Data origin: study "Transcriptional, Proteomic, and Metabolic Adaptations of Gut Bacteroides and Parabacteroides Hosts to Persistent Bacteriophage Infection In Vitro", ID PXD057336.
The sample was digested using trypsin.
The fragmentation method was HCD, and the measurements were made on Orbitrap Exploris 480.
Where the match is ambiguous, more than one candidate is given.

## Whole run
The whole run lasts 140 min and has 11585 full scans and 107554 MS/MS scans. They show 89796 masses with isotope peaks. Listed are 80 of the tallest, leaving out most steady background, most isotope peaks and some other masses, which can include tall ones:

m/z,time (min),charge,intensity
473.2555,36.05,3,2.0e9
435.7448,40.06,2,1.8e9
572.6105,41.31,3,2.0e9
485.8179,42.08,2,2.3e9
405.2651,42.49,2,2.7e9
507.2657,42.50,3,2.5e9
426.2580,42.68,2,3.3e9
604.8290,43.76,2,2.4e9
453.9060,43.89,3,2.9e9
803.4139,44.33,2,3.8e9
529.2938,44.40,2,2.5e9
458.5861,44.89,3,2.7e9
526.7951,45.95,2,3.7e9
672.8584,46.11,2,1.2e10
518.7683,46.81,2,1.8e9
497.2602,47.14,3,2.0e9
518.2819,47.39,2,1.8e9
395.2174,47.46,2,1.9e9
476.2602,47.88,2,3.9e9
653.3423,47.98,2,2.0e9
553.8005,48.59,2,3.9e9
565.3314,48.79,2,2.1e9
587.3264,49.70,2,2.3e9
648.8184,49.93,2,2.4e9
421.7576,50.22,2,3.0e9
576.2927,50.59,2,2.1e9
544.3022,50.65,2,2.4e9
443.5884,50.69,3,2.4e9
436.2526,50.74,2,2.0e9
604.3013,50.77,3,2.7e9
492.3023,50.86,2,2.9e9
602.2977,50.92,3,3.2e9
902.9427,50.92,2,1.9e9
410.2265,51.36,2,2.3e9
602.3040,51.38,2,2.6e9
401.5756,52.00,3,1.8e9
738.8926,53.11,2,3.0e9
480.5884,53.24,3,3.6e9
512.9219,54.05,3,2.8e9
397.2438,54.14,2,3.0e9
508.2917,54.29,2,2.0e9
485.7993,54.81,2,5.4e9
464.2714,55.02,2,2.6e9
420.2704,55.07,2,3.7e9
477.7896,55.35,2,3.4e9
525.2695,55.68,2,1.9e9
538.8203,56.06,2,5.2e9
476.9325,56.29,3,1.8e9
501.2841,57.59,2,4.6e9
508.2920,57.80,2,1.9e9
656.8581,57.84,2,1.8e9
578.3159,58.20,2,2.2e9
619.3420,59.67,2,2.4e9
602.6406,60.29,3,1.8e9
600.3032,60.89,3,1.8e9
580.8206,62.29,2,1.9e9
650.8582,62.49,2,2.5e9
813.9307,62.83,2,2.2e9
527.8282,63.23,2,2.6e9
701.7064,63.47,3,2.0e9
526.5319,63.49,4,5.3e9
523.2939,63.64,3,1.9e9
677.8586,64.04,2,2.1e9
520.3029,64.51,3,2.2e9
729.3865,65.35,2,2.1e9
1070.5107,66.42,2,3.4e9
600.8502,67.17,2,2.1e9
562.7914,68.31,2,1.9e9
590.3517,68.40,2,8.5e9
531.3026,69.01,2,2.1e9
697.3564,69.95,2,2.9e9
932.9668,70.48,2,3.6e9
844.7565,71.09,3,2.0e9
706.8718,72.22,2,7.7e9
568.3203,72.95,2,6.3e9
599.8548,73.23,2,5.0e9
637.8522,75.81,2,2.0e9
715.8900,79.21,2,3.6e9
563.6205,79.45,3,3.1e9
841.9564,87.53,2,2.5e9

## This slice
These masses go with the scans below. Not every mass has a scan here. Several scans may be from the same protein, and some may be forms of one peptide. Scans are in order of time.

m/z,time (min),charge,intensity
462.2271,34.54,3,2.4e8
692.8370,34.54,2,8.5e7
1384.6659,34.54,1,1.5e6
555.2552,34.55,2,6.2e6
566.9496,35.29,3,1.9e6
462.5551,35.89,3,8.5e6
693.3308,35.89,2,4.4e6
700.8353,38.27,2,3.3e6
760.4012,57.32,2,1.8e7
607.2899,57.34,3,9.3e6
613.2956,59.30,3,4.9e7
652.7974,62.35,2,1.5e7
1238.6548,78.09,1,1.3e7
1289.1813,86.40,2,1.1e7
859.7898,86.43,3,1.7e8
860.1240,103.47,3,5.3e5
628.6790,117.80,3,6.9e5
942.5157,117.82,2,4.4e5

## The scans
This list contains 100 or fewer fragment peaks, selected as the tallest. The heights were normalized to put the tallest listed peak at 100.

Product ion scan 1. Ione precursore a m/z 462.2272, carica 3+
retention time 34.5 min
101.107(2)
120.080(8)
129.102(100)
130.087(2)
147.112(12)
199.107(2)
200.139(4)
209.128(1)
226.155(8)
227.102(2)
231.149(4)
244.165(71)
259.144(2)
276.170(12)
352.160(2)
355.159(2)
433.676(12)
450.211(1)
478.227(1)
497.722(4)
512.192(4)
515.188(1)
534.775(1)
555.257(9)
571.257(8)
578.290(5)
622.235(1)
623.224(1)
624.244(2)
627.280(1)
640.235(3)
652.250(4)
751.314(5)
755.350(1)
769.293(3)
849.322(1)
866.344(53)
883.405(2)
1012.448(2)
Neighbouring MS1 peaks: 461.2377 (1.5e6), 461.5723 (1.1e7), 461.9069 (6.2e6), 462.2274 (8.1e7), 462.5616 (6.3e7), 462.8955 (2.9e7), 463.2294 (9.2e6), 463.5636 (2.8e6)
Labelled peaks: 147.112 y1 +K, 244.165 y2 +P, 755.350 y6, 883.405 y7 +Q, 1012.448 y8 +E, 555.257 y9++ +P, 276.170 b2 +FK, 571.257 b9++, 129.102 y1-H2O, 130.087 y1-NH3, 226.155 y2-H2O, 578.290 y5-NH3, 497.722 y8-H2O++, 259.144 b2-NH3, 352.160 int. HVD, 355.159 int. PEQ, 512.192 int. C(cam)HVD, 515.188 int. PEQC(cam), 652.250 int. PEQC(cam)H, 751.314 int. PEQC(cam)HV, 101.107 Imm-K, 120.080 Imm-F
First choice: FKPEQC(cam)HVDPK
Probability correct: 0.99

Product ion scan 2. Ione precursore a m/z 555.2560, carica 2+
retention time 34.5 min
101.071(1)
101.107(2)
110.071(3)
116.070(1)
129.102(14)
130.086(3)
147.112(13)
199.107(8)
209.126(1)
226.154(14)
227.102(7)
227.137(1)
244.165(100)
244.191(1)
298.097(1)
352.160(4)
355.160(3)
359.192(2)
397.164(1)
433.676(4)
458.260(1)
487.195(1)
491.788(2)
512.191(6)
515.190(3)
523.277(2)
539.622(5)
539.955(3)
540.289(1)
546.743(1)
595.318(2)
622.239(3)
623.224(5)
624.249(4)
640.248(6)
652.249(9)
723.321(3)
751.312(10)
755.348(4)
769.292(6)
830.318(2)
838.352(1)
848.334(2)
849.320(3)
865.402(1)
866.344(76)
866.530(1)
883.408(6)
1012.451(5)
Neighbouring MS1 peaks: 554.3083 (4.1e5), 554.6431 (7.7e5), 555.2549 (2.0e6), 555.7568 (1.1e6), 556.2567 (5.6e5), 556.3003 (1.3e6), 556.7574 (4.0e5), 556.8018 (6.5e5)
Against scan 1, the neutral mass is about 275.16 Da lighter. Recurring here: that scan's y1, y2, y6, y7 and y8. Moved by the same mass, divided by the ion's charge: scan 1's b9++ to 433.676 (b7++ here).
Labelled peaks: 147.112 y1 +K, 244.165 y2 +P, 359.192 y3 +D, 458.260 y4 +V, 595.318 y5 +H, 755.348 y6 +C(cam), 883.408 y7 +Q, 1012.451 y8 +E, 227.102 b2 +PE, 355.160 b3 +Q, 515.190 b4 +C(cam), 652.249 b5 +H, 751.312 b6 +V, 866.344 b7 +D, 433.676 b7++, 129.102 y1-H2O, 130.086 y1-NH3, 226.154 y2-H2O, 227.137 y2-NH3, 865.402 y7-H2O, 848.334 b7-H2O, 849.320 b7-NH3, 199.107 a2, 487.195 a4, 723.321 a6, 838.352 a7, 546.743 prec-NH3++, 298.097 int. C(cam)H, 352.160 int. HVD, 397.164 int. C(cam)HV, 512.191 int. C(cam)HVD, 101.071 Imm-Q, 101.107 Imm-K, 110.071 Imm-H
First choice: PEQC(cam)HVDPK
Probability correct: 0.99

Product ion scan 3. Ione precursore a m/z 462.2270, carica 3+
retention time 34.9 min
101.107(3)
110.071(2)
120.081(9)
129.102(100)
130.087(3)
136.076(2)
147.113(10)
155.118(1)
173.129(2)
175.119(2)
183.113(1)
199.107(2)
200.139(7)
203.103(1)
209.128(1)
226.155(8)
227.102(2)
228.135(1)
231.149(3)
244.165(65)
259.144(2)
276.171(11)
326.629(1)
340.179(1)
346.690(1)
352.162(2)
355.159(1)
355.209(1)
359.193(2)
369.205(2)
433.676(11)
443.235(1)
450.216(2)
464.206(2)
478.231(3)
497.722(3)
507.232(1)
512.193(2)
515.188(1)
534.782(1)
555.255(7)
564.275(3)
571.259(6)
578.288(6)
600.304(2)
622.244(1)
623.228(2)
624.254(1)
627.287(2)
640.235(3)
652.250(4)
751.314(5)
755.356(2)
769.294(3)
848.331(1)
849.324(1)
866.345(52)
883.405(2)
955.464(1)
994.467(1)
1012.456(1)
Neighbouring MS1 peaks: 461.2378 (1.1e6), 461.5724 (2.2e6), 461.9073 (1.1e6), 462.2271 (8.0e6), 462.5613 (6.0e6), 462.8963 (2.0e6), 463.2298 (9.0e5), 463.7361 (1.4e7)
Same precursor as scan 1 and at about the same time. The peaks in common include scan 1's b2, b9++, y1, y2, y6, y7, y8 and y9++.
Labelled peaks: 147.113 y1 +K, 244.165 y2 +P, 359.193 y3 +D, 755.356 y6 +C(cam)HV, 883.405 y7 +Q, 1012.456 y8 +E, 555.255 y9++ +P, 276.171 b2 +FK, 464.206 b7++, 571.259 b9++ +VD, 129.102 y1-H2O, 130.087 y1-NH3, 226.155 y2-H2O, 578.288 y5-NH3, 497.722 y8-H2O++, 259.144 b2-NH3, 355.209 b3-H2O, 352.162 int. HVD, 355.159 int. PEQ, 512.193 int. C(cam)HVD, 515.188 int. PEQC(cam), 652.250 int. PEQC(cam)H, 751.314 int. PEQC(cam)HV, 101.107 Imm-K, 110.071 Imm-H, 120.081 Imm-F
First choice: FKPEQC(cam)HVDPK
Probability correct: 0.99

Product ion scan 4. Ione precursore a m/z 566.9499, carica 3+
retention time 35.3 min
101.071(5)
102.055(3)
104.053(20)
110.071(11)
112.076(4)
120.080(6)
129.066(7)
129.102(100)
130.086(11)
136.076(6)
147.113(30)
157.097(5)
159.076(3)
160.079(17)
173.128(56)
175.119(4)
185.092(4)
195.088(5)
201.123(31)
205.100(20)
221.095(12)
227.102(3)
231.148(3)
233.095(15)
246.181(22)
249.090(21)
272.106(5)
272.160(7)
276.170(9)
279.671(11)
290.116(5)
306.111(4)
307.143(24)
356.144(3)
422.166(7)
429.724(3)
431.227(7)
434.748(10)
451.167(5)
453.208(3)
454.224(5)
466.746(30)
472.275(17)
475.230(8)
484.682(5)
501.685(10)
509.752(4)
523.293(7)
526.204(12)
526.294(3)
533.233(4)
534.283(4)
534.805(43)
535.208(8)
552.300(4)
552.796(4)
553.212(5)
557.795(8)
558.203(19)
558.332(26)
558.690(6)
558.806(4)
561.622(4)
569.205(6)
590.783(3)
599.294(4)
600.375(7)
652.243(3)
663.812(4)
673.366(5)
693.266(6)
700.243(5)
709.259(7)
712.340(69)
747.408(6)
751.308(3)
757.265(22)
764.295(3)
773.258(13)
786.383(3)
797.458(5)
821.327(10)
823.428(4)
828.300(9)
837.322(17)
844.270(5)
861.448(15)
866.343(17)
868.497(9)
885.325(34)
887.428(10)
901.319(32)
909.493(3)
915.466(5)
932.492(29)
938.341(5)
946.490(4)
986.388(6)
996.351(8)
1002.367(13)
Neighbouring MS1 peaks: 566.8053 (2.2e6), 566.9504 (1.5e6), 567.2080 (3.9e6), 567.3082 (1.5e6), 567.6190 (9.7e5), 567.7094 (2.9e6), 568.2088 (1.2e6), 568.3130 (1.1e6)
Relative to scan 1, this peptide measures about 314.17 Da heavier. Shared peaks include that scan's b2. Shifted by that mass, divided by the ion's charge: scan 1's y2 to 558.332 (y5 here), y9++ to 712.340 (y12++ here).
Labelled peaks: 175.119 y1 +R, 231.148 y4++ +KTG, 558.332 y5 +P, 279.671 y5++, 673.366 y6 +D, 909.493 y8 +HV, 599.294 y10++ +QC(cam), 663.812 y11++ +E, 712.340 y12++ +P, 475.230 y12+++, 276.170 b2 +FK, 590.783 y10-NH3++, 101.071 Imm-Q, 102.055 Imm-E, 110.071 Imm-H, 120.080 Imm-F
First choice: FKPEQC(cam)HVDPKTGR
Probability correct: 0.90
Looks chimeric with: M(ox)TGAGMM(ox)DC(cam)K, 2+, precursor 567.21. Ions: 147.113 y1, 249.090 b2, 306.111 b3, 307.143 y2, 422.166 y3, 569.205 y4, 700.243 y5, 757.265 y6, 828.300 y7, 885.325 y8

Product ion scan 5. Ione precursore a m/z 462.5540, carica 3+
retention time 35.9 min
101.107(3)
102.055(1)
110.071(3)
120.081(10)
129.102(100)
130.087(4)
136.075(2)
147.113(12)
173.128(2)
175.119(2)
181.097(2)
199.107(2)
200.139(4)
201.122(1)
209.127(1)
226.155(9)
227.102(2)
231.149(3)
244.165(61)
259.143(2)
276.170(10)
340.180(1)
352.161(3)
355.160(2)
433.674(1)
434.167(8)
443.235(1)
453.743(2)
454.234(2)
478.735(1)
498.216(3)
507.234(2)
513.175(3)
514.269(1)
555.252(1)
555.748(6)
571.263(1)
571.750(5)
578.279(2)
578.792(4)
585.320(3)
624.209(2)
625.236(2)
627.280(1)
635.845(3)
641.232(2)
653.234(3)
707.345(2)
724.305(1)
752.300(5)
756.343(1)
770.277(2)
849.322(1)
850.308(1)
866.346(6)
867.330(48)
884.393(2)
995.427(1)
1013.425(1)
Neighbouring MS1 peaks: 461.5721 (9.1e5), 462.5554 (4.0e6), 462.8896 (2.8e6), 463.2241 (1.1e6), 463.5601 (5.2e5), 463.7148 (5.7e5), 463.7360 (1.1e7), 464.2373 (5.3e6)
Against scan 1, the neutral mass is about 0.98 Da heavier. Shared peaks include that scan's b2, y1 and y2. Shifted by that mass, divided by the ion's charge: scan 1's b9++ to 571.750, y7 to 884.393, y9++ to 555.748.
Labelled peaks: 147.113 y1 +K, 244.165 y2 +P, 884.393 y7, 555.748 y9++ +PE, 276.170 b2 +FK, 571.750 b9++, 129.102 y1-H2O, 130.087 y1-NH3, 226.155 y2-H2O, 995.427 y8-H2O, 498.216 y8-H2O++, 259.143 b2-NH3, 352.161 int. HVD, 653.234 int. PEQ(deam)C(cam)H, 752.300 int. PEQ(deam)C(cam)HV, 101.107 Imm-K, 102.055 Imm-E, 110.071 Imm-H, 120.081 Imm-F
First choice: FKPEQ(deam)C(cam)HVDPK
Probability correct: 0.80

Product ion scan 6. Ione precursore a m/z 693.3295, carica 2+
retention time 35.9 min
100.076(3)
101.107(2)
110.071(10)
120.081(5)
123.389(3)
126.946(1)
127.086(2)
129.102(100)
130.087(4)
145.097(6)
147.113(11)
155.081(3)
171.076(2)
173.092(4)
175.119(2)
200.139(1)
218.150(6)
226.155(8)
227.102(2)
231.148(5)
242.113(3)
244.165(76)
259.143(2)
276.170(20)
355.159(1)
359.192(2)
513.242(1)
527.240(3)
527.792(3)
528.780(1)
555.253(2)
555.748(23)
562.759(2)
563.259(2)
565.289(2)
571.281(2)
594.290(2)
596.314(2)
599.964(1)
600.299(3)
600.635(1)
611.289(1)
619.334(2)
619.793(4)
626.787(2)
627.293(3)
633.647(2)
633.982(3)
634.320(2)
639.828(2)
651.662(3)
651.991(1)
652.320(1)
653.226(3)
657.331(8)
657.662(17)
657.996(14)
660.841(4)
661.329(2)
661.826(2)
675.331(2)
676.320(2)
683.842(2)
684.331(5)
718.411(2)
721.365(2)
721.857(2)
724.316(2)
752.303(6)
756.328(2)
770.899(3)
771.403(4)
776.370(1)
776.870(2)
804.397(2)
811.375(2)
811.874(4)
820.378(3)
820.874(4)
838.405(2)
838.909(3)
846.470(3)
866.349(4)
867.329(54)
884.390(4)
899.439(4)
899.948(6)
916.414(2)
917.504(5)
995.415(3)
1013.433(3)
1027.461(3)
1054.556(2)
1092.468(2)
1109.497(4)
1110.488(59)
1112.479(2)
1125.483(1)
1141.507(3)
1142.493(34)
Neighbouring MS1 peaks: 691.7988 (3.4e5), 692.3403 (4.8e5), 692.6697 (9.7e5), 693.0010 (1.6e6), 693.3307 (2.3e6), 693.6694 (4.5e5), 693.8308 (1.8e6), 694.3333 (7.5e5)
Against scan 1, the neutral mass is about 0.98 Da heavier. Recurring here: scan 1's b2, y1 and y2. Moved by the same mass, divided by the ion's charge: that scan's y7 to 884.390, y8 to 1013.433, y9++ to 555.748.
Labelled peaks: 147.113 y1 +K, 244.165 y2 +P, 359.192 y3 +D, 884.390 y7, 1013.433 y8 +E, 1110.488 y9 +P, 555.748 y9++, 619.793 y10++ +K, 276.170 b2 +FK, 1027.461 b8, 1142.493 b9 +D, 129.102 y1-H2O, 130.087 y1-NH3, 226.155 y2-H2O, 995.415 y8-H2O, 1092.468 y9-H2O, 259.143 b2-NH3, 227.102 int. PE, 752.303 int. PEQ(deam)C(cam)HV, 101.107 Imm-K, 110.071 Imm-H, 120.081 Imm-F
First choice: FKPEQ(deam)C(cam)HVDPK
Probability correct: 0.60

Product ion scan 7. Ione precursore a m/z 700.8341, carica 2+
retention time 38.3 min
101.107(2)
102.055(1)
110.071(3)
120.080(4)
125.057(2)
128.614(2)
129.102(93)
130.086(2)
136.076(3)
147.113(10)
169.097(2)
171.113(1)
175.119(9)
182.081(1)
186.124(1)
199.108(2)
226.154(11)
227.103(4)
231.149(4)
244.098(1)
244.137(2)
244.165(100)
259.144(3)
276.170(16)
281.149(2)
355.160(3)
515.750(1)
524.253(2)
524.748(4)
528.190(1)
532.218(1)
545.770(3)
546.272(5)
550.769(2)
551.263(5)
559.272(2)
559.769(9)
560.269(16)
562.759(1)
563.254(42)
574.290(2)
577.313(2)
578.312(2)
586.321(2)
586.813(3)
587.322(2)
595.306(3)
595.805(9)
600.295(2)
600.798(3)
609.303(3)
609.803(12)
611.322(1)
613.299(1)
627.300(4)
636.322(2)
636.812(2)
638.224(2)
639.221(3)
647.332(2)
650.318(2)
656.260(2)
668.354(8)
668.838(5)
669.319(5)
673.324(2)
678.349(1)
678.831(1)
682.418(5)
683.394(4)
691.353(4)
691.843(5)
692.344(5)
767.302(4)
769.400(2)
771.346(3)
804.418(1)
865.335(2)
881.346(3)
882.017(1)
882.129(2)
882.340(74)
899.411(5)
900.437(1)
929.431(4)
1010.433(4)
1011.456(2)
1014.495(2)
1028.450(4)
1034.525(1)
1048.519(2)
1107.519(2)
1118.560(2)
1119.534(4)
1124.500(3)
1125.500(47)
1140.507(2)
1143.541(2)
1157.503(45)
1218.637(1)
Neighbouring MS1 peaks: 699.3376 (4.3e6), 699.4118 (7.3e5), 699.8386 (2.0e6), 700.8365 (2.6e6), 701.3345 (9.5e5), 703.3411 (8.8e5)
Against scan 1, this peptide measures about 15.99 Da heavier. Recurring here: scan 1's b2, y1 and y2. Shifted by that mass, divided by the ion's charge: that scan's y6 to 771.346, y7 to 899.411, y8 to 1028.450, y9++ to 563.254.
Labelled peaks: 147.113 y1 +K, 244.165 y2 +P, 611.322 y5 +H(ox)VD, 771.346 y6 +C(cam), 899.411 y7 +Q, 1028.450 y8 +E, 1125.500 y9 +P, 563.254 y9++, 627.300 y10++ +K, 276.170 b2 +FK, 1157.503 b9, 129.102 y1-H2O, 130.086 y1-NH3, 226.154 y2-H2O, 1010.433 y8-H2O, 259.144 b2-NH3, 613.299 b5-NH3, 199.108 int. PE-CO, 227.103 int. PE, 355.160 int. PEQ, 528.190 int. C(cam)H(ox)VD, 101.107 Imm-K, 102.055 Imm-E, 110.071 Imm-H, 120.080 Imm-F
First choice: FKPEQC(cam)H(ox)VDPK
Probability correct: 0.70

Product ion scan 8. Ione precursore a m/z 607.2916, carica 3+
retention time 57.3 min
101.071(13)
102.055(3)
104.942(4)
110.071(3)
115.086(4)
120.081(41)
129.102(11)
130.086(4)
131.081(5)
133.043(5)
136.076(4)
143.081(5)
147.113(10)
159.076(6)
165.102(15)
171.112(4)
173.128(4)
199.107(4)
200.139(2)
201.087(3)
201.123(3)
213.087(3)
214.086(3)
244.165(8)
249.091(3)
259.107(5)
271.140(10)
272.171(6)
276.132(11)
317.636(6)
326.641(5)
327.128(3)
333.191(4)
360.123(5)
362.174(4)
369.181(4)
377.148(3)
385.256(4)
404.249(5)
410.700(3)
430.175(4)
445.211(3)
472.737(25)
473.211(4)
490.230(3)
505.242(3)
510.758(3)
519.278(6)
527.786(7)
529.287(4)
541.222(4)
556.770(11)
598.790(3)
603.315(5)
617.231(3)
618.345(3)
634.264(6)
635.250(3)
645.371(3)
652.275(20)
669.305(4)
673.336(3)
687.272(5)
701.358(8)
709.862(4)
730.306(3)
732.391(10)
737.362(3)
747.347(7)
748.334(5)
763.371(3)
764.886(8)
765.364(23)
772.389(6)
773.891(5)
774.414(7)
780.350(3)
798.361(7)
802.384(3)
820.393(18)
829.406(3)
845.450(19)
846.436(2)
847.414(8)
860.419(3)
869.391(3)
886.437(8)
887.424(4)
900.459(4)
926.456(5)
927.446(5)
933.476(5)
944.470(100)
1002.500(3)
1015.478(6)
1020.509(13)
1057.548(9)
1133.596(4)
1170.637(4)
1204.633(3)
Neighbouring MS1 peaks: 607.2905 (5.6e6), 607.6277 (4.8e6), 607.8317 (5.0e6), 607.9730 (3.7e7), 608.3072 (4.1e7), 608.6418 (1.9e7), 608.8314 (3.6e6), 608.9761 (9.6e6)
Labelled peaks: 147.113 y1 +K, 763.371 y7, 820.393 y8 +G, 410.700 y8++, 933.476 y9 +I, 1020.509 y10 +S, 510.758 y10++, 1133.596 y11 +I, 1204.633 y12 +A, 159.076 b2 +TG, 687.272 b7, 129.102 y1-H2O, 130.086 y1-NH3, 802.384 y8-H2O, 1002.500 y10-H2O, 131.081 a2, 110.071 Imm-H, 133.043 Imm-C(cam), 136.076 Imm-Y
First choice: TGC(cam)D(-h2o)SLAISIGTSHGAYK
Probability correct: 0.20
Alternatives: TGC(cam)DS(-h2o)LAISIGTSHGAYK (0.15)
Localization is not certain.

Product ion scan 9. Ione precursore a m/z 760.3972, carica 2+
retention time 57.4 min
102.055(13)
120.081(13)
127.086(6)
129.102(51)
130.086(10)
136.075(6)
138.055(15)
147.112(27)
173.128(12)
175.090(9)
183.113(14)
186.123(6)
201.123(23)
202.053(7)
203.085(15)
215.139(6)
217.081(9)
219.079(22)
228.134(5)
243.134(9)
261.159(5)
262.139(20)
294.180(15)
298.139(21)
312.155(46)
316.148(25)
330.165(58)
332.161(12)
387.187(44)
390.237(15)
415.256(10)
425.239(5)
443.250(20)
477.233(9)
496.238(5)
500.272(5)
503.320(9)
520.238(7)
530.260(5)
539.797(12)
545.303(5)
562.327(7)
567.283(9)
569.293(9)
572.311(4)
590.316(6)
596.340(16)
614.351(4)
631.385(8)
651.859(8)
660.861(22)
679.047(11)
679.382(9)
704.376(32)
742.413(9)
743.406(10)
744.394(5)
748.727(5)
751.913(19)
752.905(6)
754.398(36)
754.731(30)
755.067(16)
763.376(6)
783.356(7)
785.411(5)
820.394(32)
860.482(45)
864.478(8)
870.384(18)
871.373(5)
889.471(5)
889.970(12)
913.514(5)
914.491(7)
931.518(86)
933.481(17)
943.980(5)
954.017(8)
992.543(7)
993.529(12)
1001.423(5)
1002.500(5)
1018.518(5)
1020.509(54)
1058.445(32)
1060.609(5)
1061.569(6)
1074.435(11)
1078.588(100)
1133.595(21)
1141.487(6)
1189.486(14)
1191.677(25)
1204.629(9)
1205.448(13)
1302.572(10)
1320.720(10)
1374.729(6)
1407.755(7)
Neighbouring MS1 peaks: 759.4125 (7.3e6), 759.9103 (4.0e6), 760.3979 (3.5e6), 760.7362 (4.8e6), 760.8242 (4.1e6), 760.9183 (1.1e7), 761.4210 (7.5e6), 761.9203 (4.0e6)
Labelled peaks: 147.112 y1 +K, 763.376 y7, 820.394 y8 +G, 933.481 y9 +I, 1020.509 y10 +S, 1133.595 y11 +I, 1204.629 y12 +A, 316.148 b3 +DSL, 387.187 b4 +A, 500.272 b5 +I, 129.102 y1-H2O, 130.086 y1-NH3, 1002.500 y10-H2O, 298.139 b3-H2O, 569.293 b6-H2O, 136.075 Imm-Y
First choice: DSLAISIGTSHGAYK
Probability correct: 0.90

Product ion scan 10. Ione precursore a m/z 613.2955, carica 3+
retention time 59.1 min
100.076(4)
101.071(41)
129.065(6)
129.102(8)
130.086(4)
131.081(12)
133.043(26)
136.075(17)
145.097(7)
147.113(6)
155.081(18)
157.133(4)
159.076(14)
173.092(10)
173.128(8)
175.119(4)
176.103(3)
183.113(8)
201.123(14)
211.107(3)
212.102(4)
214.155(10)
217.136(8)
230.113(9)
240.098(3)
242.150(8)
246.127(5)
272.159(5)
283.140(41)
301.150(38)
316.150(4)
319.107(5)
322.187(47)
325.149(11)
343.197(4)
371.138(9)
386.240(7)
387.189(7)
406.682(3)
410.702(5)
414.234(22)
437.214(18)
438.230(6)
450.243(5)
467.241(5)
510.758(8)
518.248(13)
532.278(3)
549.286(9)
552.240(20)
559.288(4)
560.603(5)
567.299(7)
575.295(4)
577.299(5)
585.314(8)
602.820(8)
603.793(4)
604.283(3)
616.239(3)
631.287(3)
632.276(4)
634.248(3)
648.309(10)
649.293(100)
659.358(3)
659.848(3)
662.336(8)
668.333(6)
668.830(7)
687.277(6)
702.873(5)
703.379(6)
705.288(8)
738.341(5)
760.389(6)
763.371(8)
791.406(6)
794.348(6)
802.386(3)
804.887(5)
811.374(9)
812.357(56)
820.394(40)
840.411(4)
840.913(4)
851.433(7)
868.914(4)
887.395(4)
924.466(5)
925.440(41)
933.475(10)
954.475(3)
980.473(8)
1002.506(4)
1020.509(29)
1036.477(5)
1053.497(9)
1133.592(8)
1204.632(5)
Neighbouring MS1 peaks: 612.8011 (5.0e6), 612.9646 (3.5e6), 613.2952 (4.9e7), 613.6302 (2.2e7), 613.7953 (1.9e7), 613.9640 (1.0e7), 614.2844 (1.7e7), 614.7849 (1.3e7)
Relative to scan 9, the neutral mass is about 318.08 Da heavier. Recurring here: that scan's y1, y7, y8, y9, y10, y11 and y12. Moved by the same mass: that scan's b3 to 634.248 (b6 here), b4 to 705.288 (b7 here).
Labelled peaks: 147.113 y1 +K, 438.230 y4 +GAY, 575.295 y5 +H, 763.371 y7 +TS, 820.394 y8 +G, 410.702 y8++, 933.475 y9 +I, 467.241 y9++, 1020.509 y10 +S, 510.758 y10++, 1133.592 y11 +I, 567.299 y11++, 1204.632 y12 +A, 602.820 y12++, 659.358 y13++ +L, 702.873 y14++ +S, 760.389 y15++ +D, 840.411 y16++ +C(cam), 560.603 y16+++, 868.914 y17++ +G, 159.076 b2 +TG, 319.107 b3 +C(cam), 634.248 b6 +DSL, 705.288 b7 +A, 129.102 y1-H2O, 130.086 y1-NH3, 211.107 y4-NH3++, 802.386 y8-H2O, 1002.506 y10-H2O, 616.239 b6-H2O, 687.277 b7-H2O, 887.395 b9-H2O, 131.081 a2, 272.159 int. SLA, 316.150 int. DSL, 387.189 int. DSLA, 133.043 Imm-C(cam), 136.075 Imm-Y, 703.379 y14++ isotope, 840.913 y16++ isotope
First choice: TGC(cam)DSLAISIGTSHGAYK
Probability correct: 0.99
Looks chimeric with: ATQIYPNDFR, 2+, precursor 612.81. Ions: 173.092 b2, 175.119 y1, 301.150 b3, 322.187 y2, 414.234 b4, 437.214 y3, 577.299 b5, 648.309 y5, 811.374 y6

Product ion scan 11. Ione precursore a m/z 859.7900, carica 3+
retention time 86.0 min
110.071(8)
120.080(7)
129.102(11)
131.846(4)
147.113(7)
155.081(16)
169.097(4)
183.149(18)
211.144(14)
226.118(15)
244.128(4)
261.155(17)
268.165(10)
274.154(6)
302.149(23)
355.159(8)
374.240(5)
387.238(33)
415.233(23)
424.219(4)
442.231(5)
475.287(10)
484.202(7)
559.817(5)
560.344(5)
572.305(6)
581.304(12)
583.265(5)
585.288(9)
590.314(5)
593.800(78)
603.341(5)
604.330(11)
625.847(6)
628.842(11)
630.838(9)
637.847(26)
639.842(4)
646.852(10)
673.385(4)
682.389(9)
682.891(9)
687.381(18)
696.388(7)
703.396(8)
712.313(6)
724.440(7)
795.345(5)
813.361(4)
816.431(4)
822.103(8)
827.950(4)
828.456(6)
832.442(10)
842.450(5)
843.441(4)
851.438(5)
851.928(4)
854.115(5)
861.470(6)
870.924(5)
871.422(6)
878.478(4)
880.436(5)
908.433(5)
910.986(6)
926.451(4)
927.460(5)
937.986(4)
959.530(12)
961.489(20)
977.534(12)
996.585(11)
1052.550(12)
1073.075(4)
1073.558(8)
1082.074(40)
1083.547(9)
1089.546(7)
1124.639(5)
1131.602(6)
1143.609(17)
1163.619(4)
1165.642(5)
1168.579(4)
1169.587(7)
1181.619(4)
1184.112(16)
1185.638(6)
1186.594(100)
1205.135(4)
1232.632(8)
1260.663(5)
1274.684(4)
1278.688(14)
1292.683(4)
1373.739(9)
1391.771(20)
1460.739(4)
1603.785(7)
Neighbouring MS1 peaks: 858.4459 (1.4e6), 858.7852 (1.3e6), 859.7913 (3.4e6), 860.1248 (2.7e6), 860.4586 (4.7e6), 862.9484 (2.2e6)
Labelled peaks: 147.113 y1 +K, 261.155 y2 +N, 374.240 y3 +I, 475.287 y4 +T, 604.330 y5 +E, 703.396 y6 +V, 832.442 y7 +E, 961.489 y8 +E, 1089.546 y9 +Q, 1186.594 y10 +P, 593.800 y10++, 1603.785 y15, 870.924 y16++ +H, 927.460 y17++ +L, 1082.074 y20++ +PIV, 1184.112 y22++ +GF, 1232.632 y23++ +P, 211.144 b2 +LP, 268.165 b3 +G, 415.233 b4 +F, 724.440 b7 +PIV, 559.817 b11++, 603.341 b12++ +S, 646.852 b13++ +S, 1391.771 b14 +V, 696.388 b14++, 937.986 b18++, 129.102 y1-H2O, 244.128 y2-NH3, 1168.579 y10-H2O, 585.288 y10-NH3++, 1073.558 y20-NH3++, 1274.684 b13-H2O, 637.847 b13-H2O++, 687.381 b14-H2O++, 183.149 a2, 387.238 a4, 854.115 prec-NH3+++, 155.081 int. PG, 226.118 int. PQ, 302.149 int. PGF, 355.159 int. PQE, 484.202 int. PQEE, 712.313 int. PQEEVE, 110.071 Imm-H, 120.080 Imm-F, 871.422 y16++ isotope
First choice: LPGFPIVLHGSSSVPQEEVETINK
Probability correct: 0.99

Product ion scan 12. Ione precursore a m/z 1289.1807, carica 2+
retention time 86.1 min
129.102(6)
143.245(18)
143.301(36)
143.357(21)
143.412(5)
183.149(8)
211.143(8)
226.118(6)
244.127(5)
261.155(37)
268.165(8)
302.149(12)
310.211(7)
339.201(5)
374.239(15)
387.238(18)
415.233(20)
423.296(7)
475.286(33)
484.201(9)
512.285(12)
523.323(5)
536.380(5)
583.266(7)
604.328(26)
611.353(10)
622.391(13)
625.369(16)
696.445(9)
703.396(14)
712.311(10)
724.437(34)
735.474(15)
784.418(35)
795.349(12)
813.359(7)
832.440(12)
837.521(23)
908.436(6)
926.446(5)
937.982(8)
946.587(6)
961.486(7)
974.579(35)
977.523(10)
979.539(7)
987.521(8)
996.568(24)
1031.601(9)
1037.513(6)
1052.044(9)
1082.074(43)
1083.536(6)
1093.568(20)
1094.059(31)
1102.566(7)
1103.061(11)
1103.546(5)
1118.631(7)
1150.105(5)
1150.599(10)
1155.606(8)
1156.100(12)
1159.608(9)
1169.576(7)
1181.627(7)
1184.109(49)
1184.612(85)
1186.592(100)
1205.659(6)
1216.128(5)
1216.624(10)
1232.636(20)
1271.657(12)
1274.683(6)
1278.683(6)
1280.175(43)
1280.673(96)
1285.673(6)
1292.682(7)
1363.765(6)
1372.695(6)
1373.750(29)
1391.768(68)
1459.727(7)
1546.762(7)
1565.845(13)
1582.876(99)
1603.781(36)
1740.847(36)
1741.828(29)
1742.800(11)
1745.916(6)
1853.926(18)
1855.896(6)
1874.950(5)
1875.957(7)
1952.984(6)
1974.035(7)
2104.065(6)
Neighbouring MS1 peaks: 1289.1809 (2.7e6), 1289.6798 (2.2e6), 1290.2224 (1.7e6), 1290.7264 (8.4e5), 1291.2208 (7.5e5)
Same neutral mass as scan 11, at another charge and at about the same time. Recurring here: that scan's y6, y7, y8, y10, y15, y20++, y22++ and y23++.
Labelled peaks: 261.155 y2 +NK, 374.239 y3 +I, 475.286 y4 +T, 604.328 y5 +E, 703.396 y6 +V, 832.440 y7 +E, 961.486 y8 +E, 1186.592 y10 +PQ, 1285.673 y11 +V, 1372.695 y12 +S, 1459.727 y13 +S, 1546.762 y14 +S, 1603.781 y15 +G, 1740.847 y16 +H, 1853.926 y17 +L, 1952.984 y18 +V, 1082.074 y20++ +PI, 1155.606 y21++ +F, 1184.109 y22++ +G, 1232.636 y23++ +P, 211.143 b2 +LP, 268.165 b3 +G, 415.233 b4 +F, 512.285 b5 +P, 625.369 b6 +I, 724.437 b7 +V, 837.521 b8 +L, 974.579 b9 +H, 1031.601 b10 +G, 1118.631 b11 +S, 1205.659 b12 +S, 1292.682 b13 +S, 1391.768 b14 +V, 1745.916 b17 +PQE, 1874.950 b18 +E, 937.982 b18++, 1974.035 b19 +V, 987.521 b19++, 1052.044 b20++ +E, 1102.566 b21++ +T, 1216.128 b23++ +IN, 129.102 y1-H2O, 244.127 y2-NH3, 1169.576 y10-NH3, 1274.683 b13-H2O, 1373.750 b14-H2O, 1093.568 b21-H2O++, 1094.059 b21-NH3++, 1150.105 b22-H2O++, 1150.599 b22-NH3++, 183.149 a2, 387.238 a4, 696.445 a7, 946.587 a9, 1363.765 a14, 1280.175 prec-H2O++, 1280.673 prec-NH3++, 226.118 int. PQ, 302.149 int. PGF, 310.211 int. PIV, 423.296 int. PIVL, 484.201 int. PQEE, 611.353 int. PGFPIV, 712.311 int. PQEEVE, 1103.061 b21++ isotope, 1156.100 y21++ isotope, 1184.612 y22++ isotope, 1216.624 b23++ isotope, 1875.957 b18 isotope
First choice: LPGFPIVLHGSSSVPQEEVETINK
Probability correct: 0.99

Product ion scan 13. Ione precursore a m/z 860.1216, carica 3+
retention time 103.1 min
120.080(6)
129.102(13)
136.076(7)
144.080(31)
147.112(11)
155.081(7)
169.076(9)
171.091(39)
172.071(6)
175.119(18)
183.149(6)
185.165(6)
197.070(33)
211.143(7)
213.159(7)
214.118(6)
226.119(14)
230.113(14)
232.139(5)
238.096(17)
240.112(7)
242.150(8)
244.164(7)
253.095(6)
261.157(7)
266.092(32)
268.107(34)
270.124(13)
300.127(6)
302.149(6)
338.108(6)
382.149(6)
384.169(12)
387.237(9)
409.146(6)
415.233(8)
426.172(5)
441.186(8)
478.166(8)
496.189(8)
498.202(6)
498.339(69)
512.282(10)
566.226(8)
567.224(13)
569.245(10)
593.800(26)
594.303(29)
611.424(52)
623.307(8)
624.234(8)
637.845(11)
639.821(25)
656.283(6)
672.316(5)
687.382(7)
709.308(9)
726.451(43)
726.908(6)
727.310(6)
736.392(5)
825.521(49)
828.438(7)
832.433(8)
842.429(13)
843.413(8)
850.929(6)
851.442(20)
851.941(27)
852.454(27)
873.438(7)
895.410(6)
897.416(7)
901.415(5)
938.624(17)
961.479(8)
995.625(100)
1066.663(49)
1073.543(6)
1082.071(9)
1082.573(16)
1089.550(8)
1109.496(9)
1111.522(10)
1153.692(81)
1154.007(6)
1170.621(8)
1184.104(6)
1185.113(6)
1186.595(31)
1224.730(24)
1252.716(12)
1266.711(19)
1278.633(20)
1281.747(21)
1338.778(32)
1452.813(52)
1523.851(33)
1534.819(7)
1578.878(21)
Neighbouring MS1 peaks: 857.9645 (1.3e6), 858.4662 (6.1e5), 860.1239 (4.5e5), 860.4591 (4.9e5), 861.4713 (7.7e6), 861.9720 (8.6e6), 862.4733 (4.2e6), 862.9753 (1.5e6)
Labelled peaks: 147.112 y1 +K, 261.157 y2 +N, 832.433 y7, 961.479 y8 +E, 1089.550 y9 +Q, 1186.595 y10 +P, 593.800 y10++, 1082.071 y20++, 1184.104 y22++ +GF, 211.143 b2 +LP, 415.233 b4 +GF, 512.282 b5 +P, 129.102 y1-H2O, 1073.543 y20-NH3++, 637.845 b13-H2O++, 687.382 b14-H2O++, 183.149 a2, 387.237 a4, 120.080 Imm-F, 594.303 y10++ isotope, 1082.573 y20++ isotope
First choice: LPGFPIVLHGSSSVPQEEVETINK with an M+1 precursor
Probability correct: 0.80

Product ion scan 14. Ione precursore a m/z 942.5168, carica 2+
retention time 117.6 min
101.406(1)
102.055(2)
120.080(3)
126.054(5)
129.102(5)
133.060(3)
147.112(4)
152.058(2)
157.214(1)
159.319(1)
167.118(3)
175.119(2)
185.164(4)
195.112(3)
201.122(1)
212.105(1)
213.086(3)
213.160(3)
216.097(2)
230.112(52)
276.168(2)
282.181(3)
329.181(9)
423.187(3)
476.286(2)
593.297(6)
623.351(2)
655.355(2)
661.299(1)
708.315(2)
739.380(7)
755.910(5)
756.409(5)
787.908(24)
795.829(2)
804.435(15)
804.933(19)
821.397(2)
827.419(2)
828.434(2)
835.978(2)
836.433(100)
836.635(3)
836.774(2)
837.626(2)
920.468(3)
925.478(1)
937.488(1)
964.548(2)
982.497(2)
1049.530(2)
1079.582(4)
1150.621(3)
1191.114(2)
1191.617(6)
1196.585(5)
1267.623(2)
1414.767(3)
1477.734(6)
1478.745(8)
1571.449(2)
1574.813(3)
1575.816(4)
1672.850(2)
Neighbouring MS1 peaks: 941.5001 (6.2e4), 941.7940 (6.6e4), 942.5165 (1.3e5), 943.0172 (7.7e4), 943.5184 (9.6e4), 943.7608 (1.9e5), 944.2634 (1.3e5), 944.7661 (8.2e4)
Labelled peaks: 147.112 y1 +K, 423.187 y3 +M(ox)E, 593.297 y5 +AV, 708.315 y6 +D, 821.397 y7 +L, 920.468 y8 +V, 1049.530 y9 +E, 1196.585 y10 +F, 1267.623 y11 +A, 1477.734 y13 +PL, 739.380 y13++, 1574.813 y14 +P, 787.908 y14++, 836.433 y15++ +P, 213.160 b2 +LV, 964.548 b9, 129.102 y1-H2O, 755.910 y14-CH4SO++, 804.435 y15-CH4SO++, 827.419 y15-H2O++, 185.164 a2, 167.118 int. PP-CO, 195.112 int. PP, 282.181 int. PLA, 476.286 int. PPPLA, 623.351 int. PPPLAF, 102.055 Imm-E, 120.080 Imm-F, 756.409 y14-CH4SO++ isotope, 804.933 y15-CH4SO++ isotope, 1478.745 y13 isotope, 1575.816 y14 isotope
First choice: LVPPPLAFEVLDAVM(ox)EK
Probability correct: 0.99

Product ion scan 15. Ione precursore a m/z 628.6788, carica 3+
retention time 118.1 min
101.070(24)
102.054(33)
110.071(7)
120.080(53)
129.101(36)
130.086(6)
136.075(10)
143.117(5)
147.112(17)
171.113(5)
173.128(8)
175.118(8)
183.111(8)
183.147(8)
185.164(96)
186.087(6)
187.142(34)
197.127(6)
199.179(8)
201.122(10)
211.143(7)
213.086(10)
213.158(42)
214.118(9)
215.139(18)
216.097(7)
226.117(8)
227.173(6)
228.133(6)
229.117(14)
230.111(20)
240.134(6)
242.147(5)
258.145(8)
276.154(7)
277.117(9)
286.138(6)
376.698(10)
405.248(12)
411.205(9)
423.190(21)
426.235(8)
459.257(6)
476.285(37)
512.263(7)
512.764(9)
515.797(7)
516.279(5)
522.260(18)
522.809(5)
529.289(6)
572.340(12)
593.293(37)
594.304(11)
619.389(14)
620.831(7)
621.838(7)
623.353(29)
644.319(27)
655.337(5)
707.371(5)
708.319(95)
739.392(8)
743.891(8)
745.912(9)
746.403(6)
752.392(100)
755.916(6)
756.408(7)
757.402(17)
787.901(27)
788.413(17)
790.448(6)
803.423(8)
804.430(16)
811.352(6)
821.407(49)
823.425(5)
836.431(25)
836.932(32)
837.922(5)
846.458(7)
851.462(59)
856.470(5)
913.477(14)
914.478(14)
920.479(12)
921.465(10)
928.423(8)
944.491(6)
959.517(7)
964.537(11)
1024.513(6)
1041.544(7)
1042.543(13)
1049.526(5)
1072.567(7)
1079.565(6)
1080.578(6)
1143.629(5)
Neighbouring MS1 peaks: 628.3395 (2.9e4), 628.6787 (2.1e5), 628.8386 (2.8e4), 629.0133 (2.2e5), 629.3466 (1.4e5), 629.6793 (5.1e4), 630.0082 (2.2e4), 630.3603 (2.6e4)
Same neutral mass as scan 14, at another charge and at about the same time. The peaks in common include that scan's y5, y6, y7, y8, y9, y13++, y14++ and y15++.
Labelled peaks: 147.112 y1 +K, 276.154 y2 +E, 423.190 y3 +M(ox), 522.260 y4 +V, 593.293 y5 +A, 708.319 y6 +D, 821.407 y7 +L, 411.205 y7++, 920.479 y8 +V, 1049.526 y9 +E, 739.392 y13++, 787.901 y14++ +P, 836.431 y15++ +P, 213.158 b2 +LV, 964.537 b9, 129.101 y1-H2O, 130.086 y1-NH3, 258.145 y2-H2O, 644.319 y6-CH4SO, 757.402 y7-CH4SO, 856.470 y8-CH4SO, 804.430 y15-CH4SO++, 185.164 a2, 286.138 int. DAV, 405.248 int. PPPL, 476.285 int. PPPLA, 623.353 int. PPPLAF, 655.337 int. PPLAFE, 102.054 Imm-E, 120.080 Imm-F, 836.932 y15++ isotope
First choice: LVPPPLAFEVLDAVM(ox)EK
Probability correct: 0.99

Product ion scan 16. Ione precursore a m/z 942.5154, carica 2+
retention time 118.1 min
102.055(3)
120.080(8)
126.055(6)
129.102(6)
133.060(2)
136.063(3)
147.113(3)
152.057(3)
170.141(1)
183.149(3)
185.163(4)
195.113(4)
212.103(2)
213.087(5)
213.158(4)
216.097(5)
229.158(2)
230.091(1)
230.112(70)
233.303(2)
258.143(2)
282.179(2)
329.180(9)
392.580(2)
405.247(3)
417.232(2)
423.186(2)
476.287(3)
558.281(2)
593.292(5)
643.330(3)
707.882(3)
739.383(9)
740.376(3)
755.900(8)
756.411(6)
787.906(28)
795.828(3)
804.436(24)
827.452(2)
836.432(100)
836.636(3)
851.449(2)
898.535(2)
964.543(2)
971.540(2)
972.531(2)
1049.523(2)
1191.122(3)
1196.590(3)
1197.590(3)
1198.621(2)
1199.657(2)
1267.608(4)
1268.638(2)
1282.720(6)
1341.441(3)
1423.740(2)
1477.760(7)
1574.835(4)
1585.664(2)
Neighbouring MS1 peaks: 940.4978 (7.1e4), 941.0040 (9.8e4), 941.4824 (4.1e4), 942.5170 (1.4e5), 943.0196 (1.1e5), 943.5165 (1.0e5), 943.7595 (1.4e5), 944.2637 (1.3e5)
Same neutral mass as scan 15, at another charge and at about the same time. Recurring here: that scan's b9, y1, y3, y5, y9, y13++, y14++ and y15++.
Labelled peaks: 147.113 y1 +K, 423.186 y3 +M(ox)E, 593.292 y5 +AV, 1049.523 y9, 1196.590 y10 +F, 1267.608 y11 +A, 1477.760 y13 +PL, 739.383 y13++, 1574.835 y14 +P, 787.906 y14++, 836.432 y15++ +P, 213.158 b2 +LV, 964.543 b9, 129.102 y1-H2O, 258.143 y2-H2O, 804.436 y15-CH4SO++, 185.163 a2, 195.113 int. PP, 282.179 int. PLA, 405.247 int. PPPL, 476.287 int. PPPLA, 102.055 Imm-E, 120.080 Imm-F, 1197.590 y10 isotope
First choice: LVPPPLAFEVLDAVM(ox)EK
Probability correct: 0.99

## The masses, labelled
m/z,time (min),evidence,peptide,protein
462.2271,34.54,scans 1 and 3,FKPEQC(cam)HVDPK,fructose-bisphosphate aldolase (A0A139KYC6)
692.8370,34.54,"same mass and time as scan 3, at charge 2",FKPEQC(cam)HVDPK,fructose-bisphosphate aldolase (A0A139KYC6)
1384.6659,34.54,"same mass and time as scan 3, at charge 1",FKPEQC(cam)HVDPK,fructose-bisphosphate aldolase (A0A139KYC6)
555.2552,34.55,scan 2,PEQC(cam)HVDPK,fructose-bisphosphate aldolase (A0A139KYC6)
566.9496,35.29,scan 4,FKPEQC(cam)HVDPKTGR,fructose-bisphosphate aldolase (A0A139KYC6)
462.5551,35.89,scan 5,FKPEQ(deam)C(cam)HVDPK (uncertain),"fructose-bisphosphate aldolase (A0A139KYC6), if the peptide is right"
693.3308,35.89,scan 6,FKPEQ(deam)C(cam)HVDPK (uncertain),"fructose-bisphosphate aldolase (A0A139KYC6), if the peptide is right"
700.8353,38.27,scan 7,FKPEQC(cam)H(ox)VDPK (uncertain),"fructose-bisphosphate aldolase (A0A139KYC6), if the peptide is right"
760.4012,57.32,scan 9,DSLAISIGTSHGAYK,fructose-bisphosphate aldolase (A0A139KYC6)
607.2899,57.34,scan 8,TGC(cam)D(-h2o)SLAISIGTSHGAYK (only a guess),"fructose-bisphosphate aldolase (A0A139KYC6), if the peptide is right"
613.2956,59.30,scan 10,TGC(cam)DSLAISIGTSHGAYK,fructose-bisphosphate aldolase (A0A139KYC6)
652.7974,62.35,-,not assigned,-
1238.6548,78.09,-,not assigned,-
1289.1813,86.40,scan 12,LPGFPIVLHGSSSVPQEEVETINK,fructose-bisphosphate aldolase (A0A139KYC6)
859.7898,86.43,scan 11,LPGFPIVLHGSSSVPQEEVETINK,fructose-bisphosphate aldolase (A0A139KYC6)
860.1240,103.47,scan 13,LPGFPIVLHGSSSVPQEEVETINK with an M+1 precursor (uncertain),"fructose-bisphosphate aldolase (A0A139KYC6), if the peptide is right"
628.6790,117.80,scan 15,LVPPPLAFEVLDAVM(ox)EK,fructose-bisphosphate aldolase (A0A139KYC6)
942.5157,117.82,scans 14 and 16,LVPPPLAFEVLDAVM(ox)EK,fructose-bisphosphate aldolase (A0A139KYC6)

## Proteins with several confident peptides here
- Scans 1, 2, 3, 4, 9, 10, 11, 12, 14, 15 and 16: 7 peptides of fructose-bisphosphate aldolase (DW712_15390, A0A139KYC6, Bacteroides intestinalis). These scans cover residues 177-249 of its 334 residues. Scans 5, 6, 7, 8 and 13 may belong here too.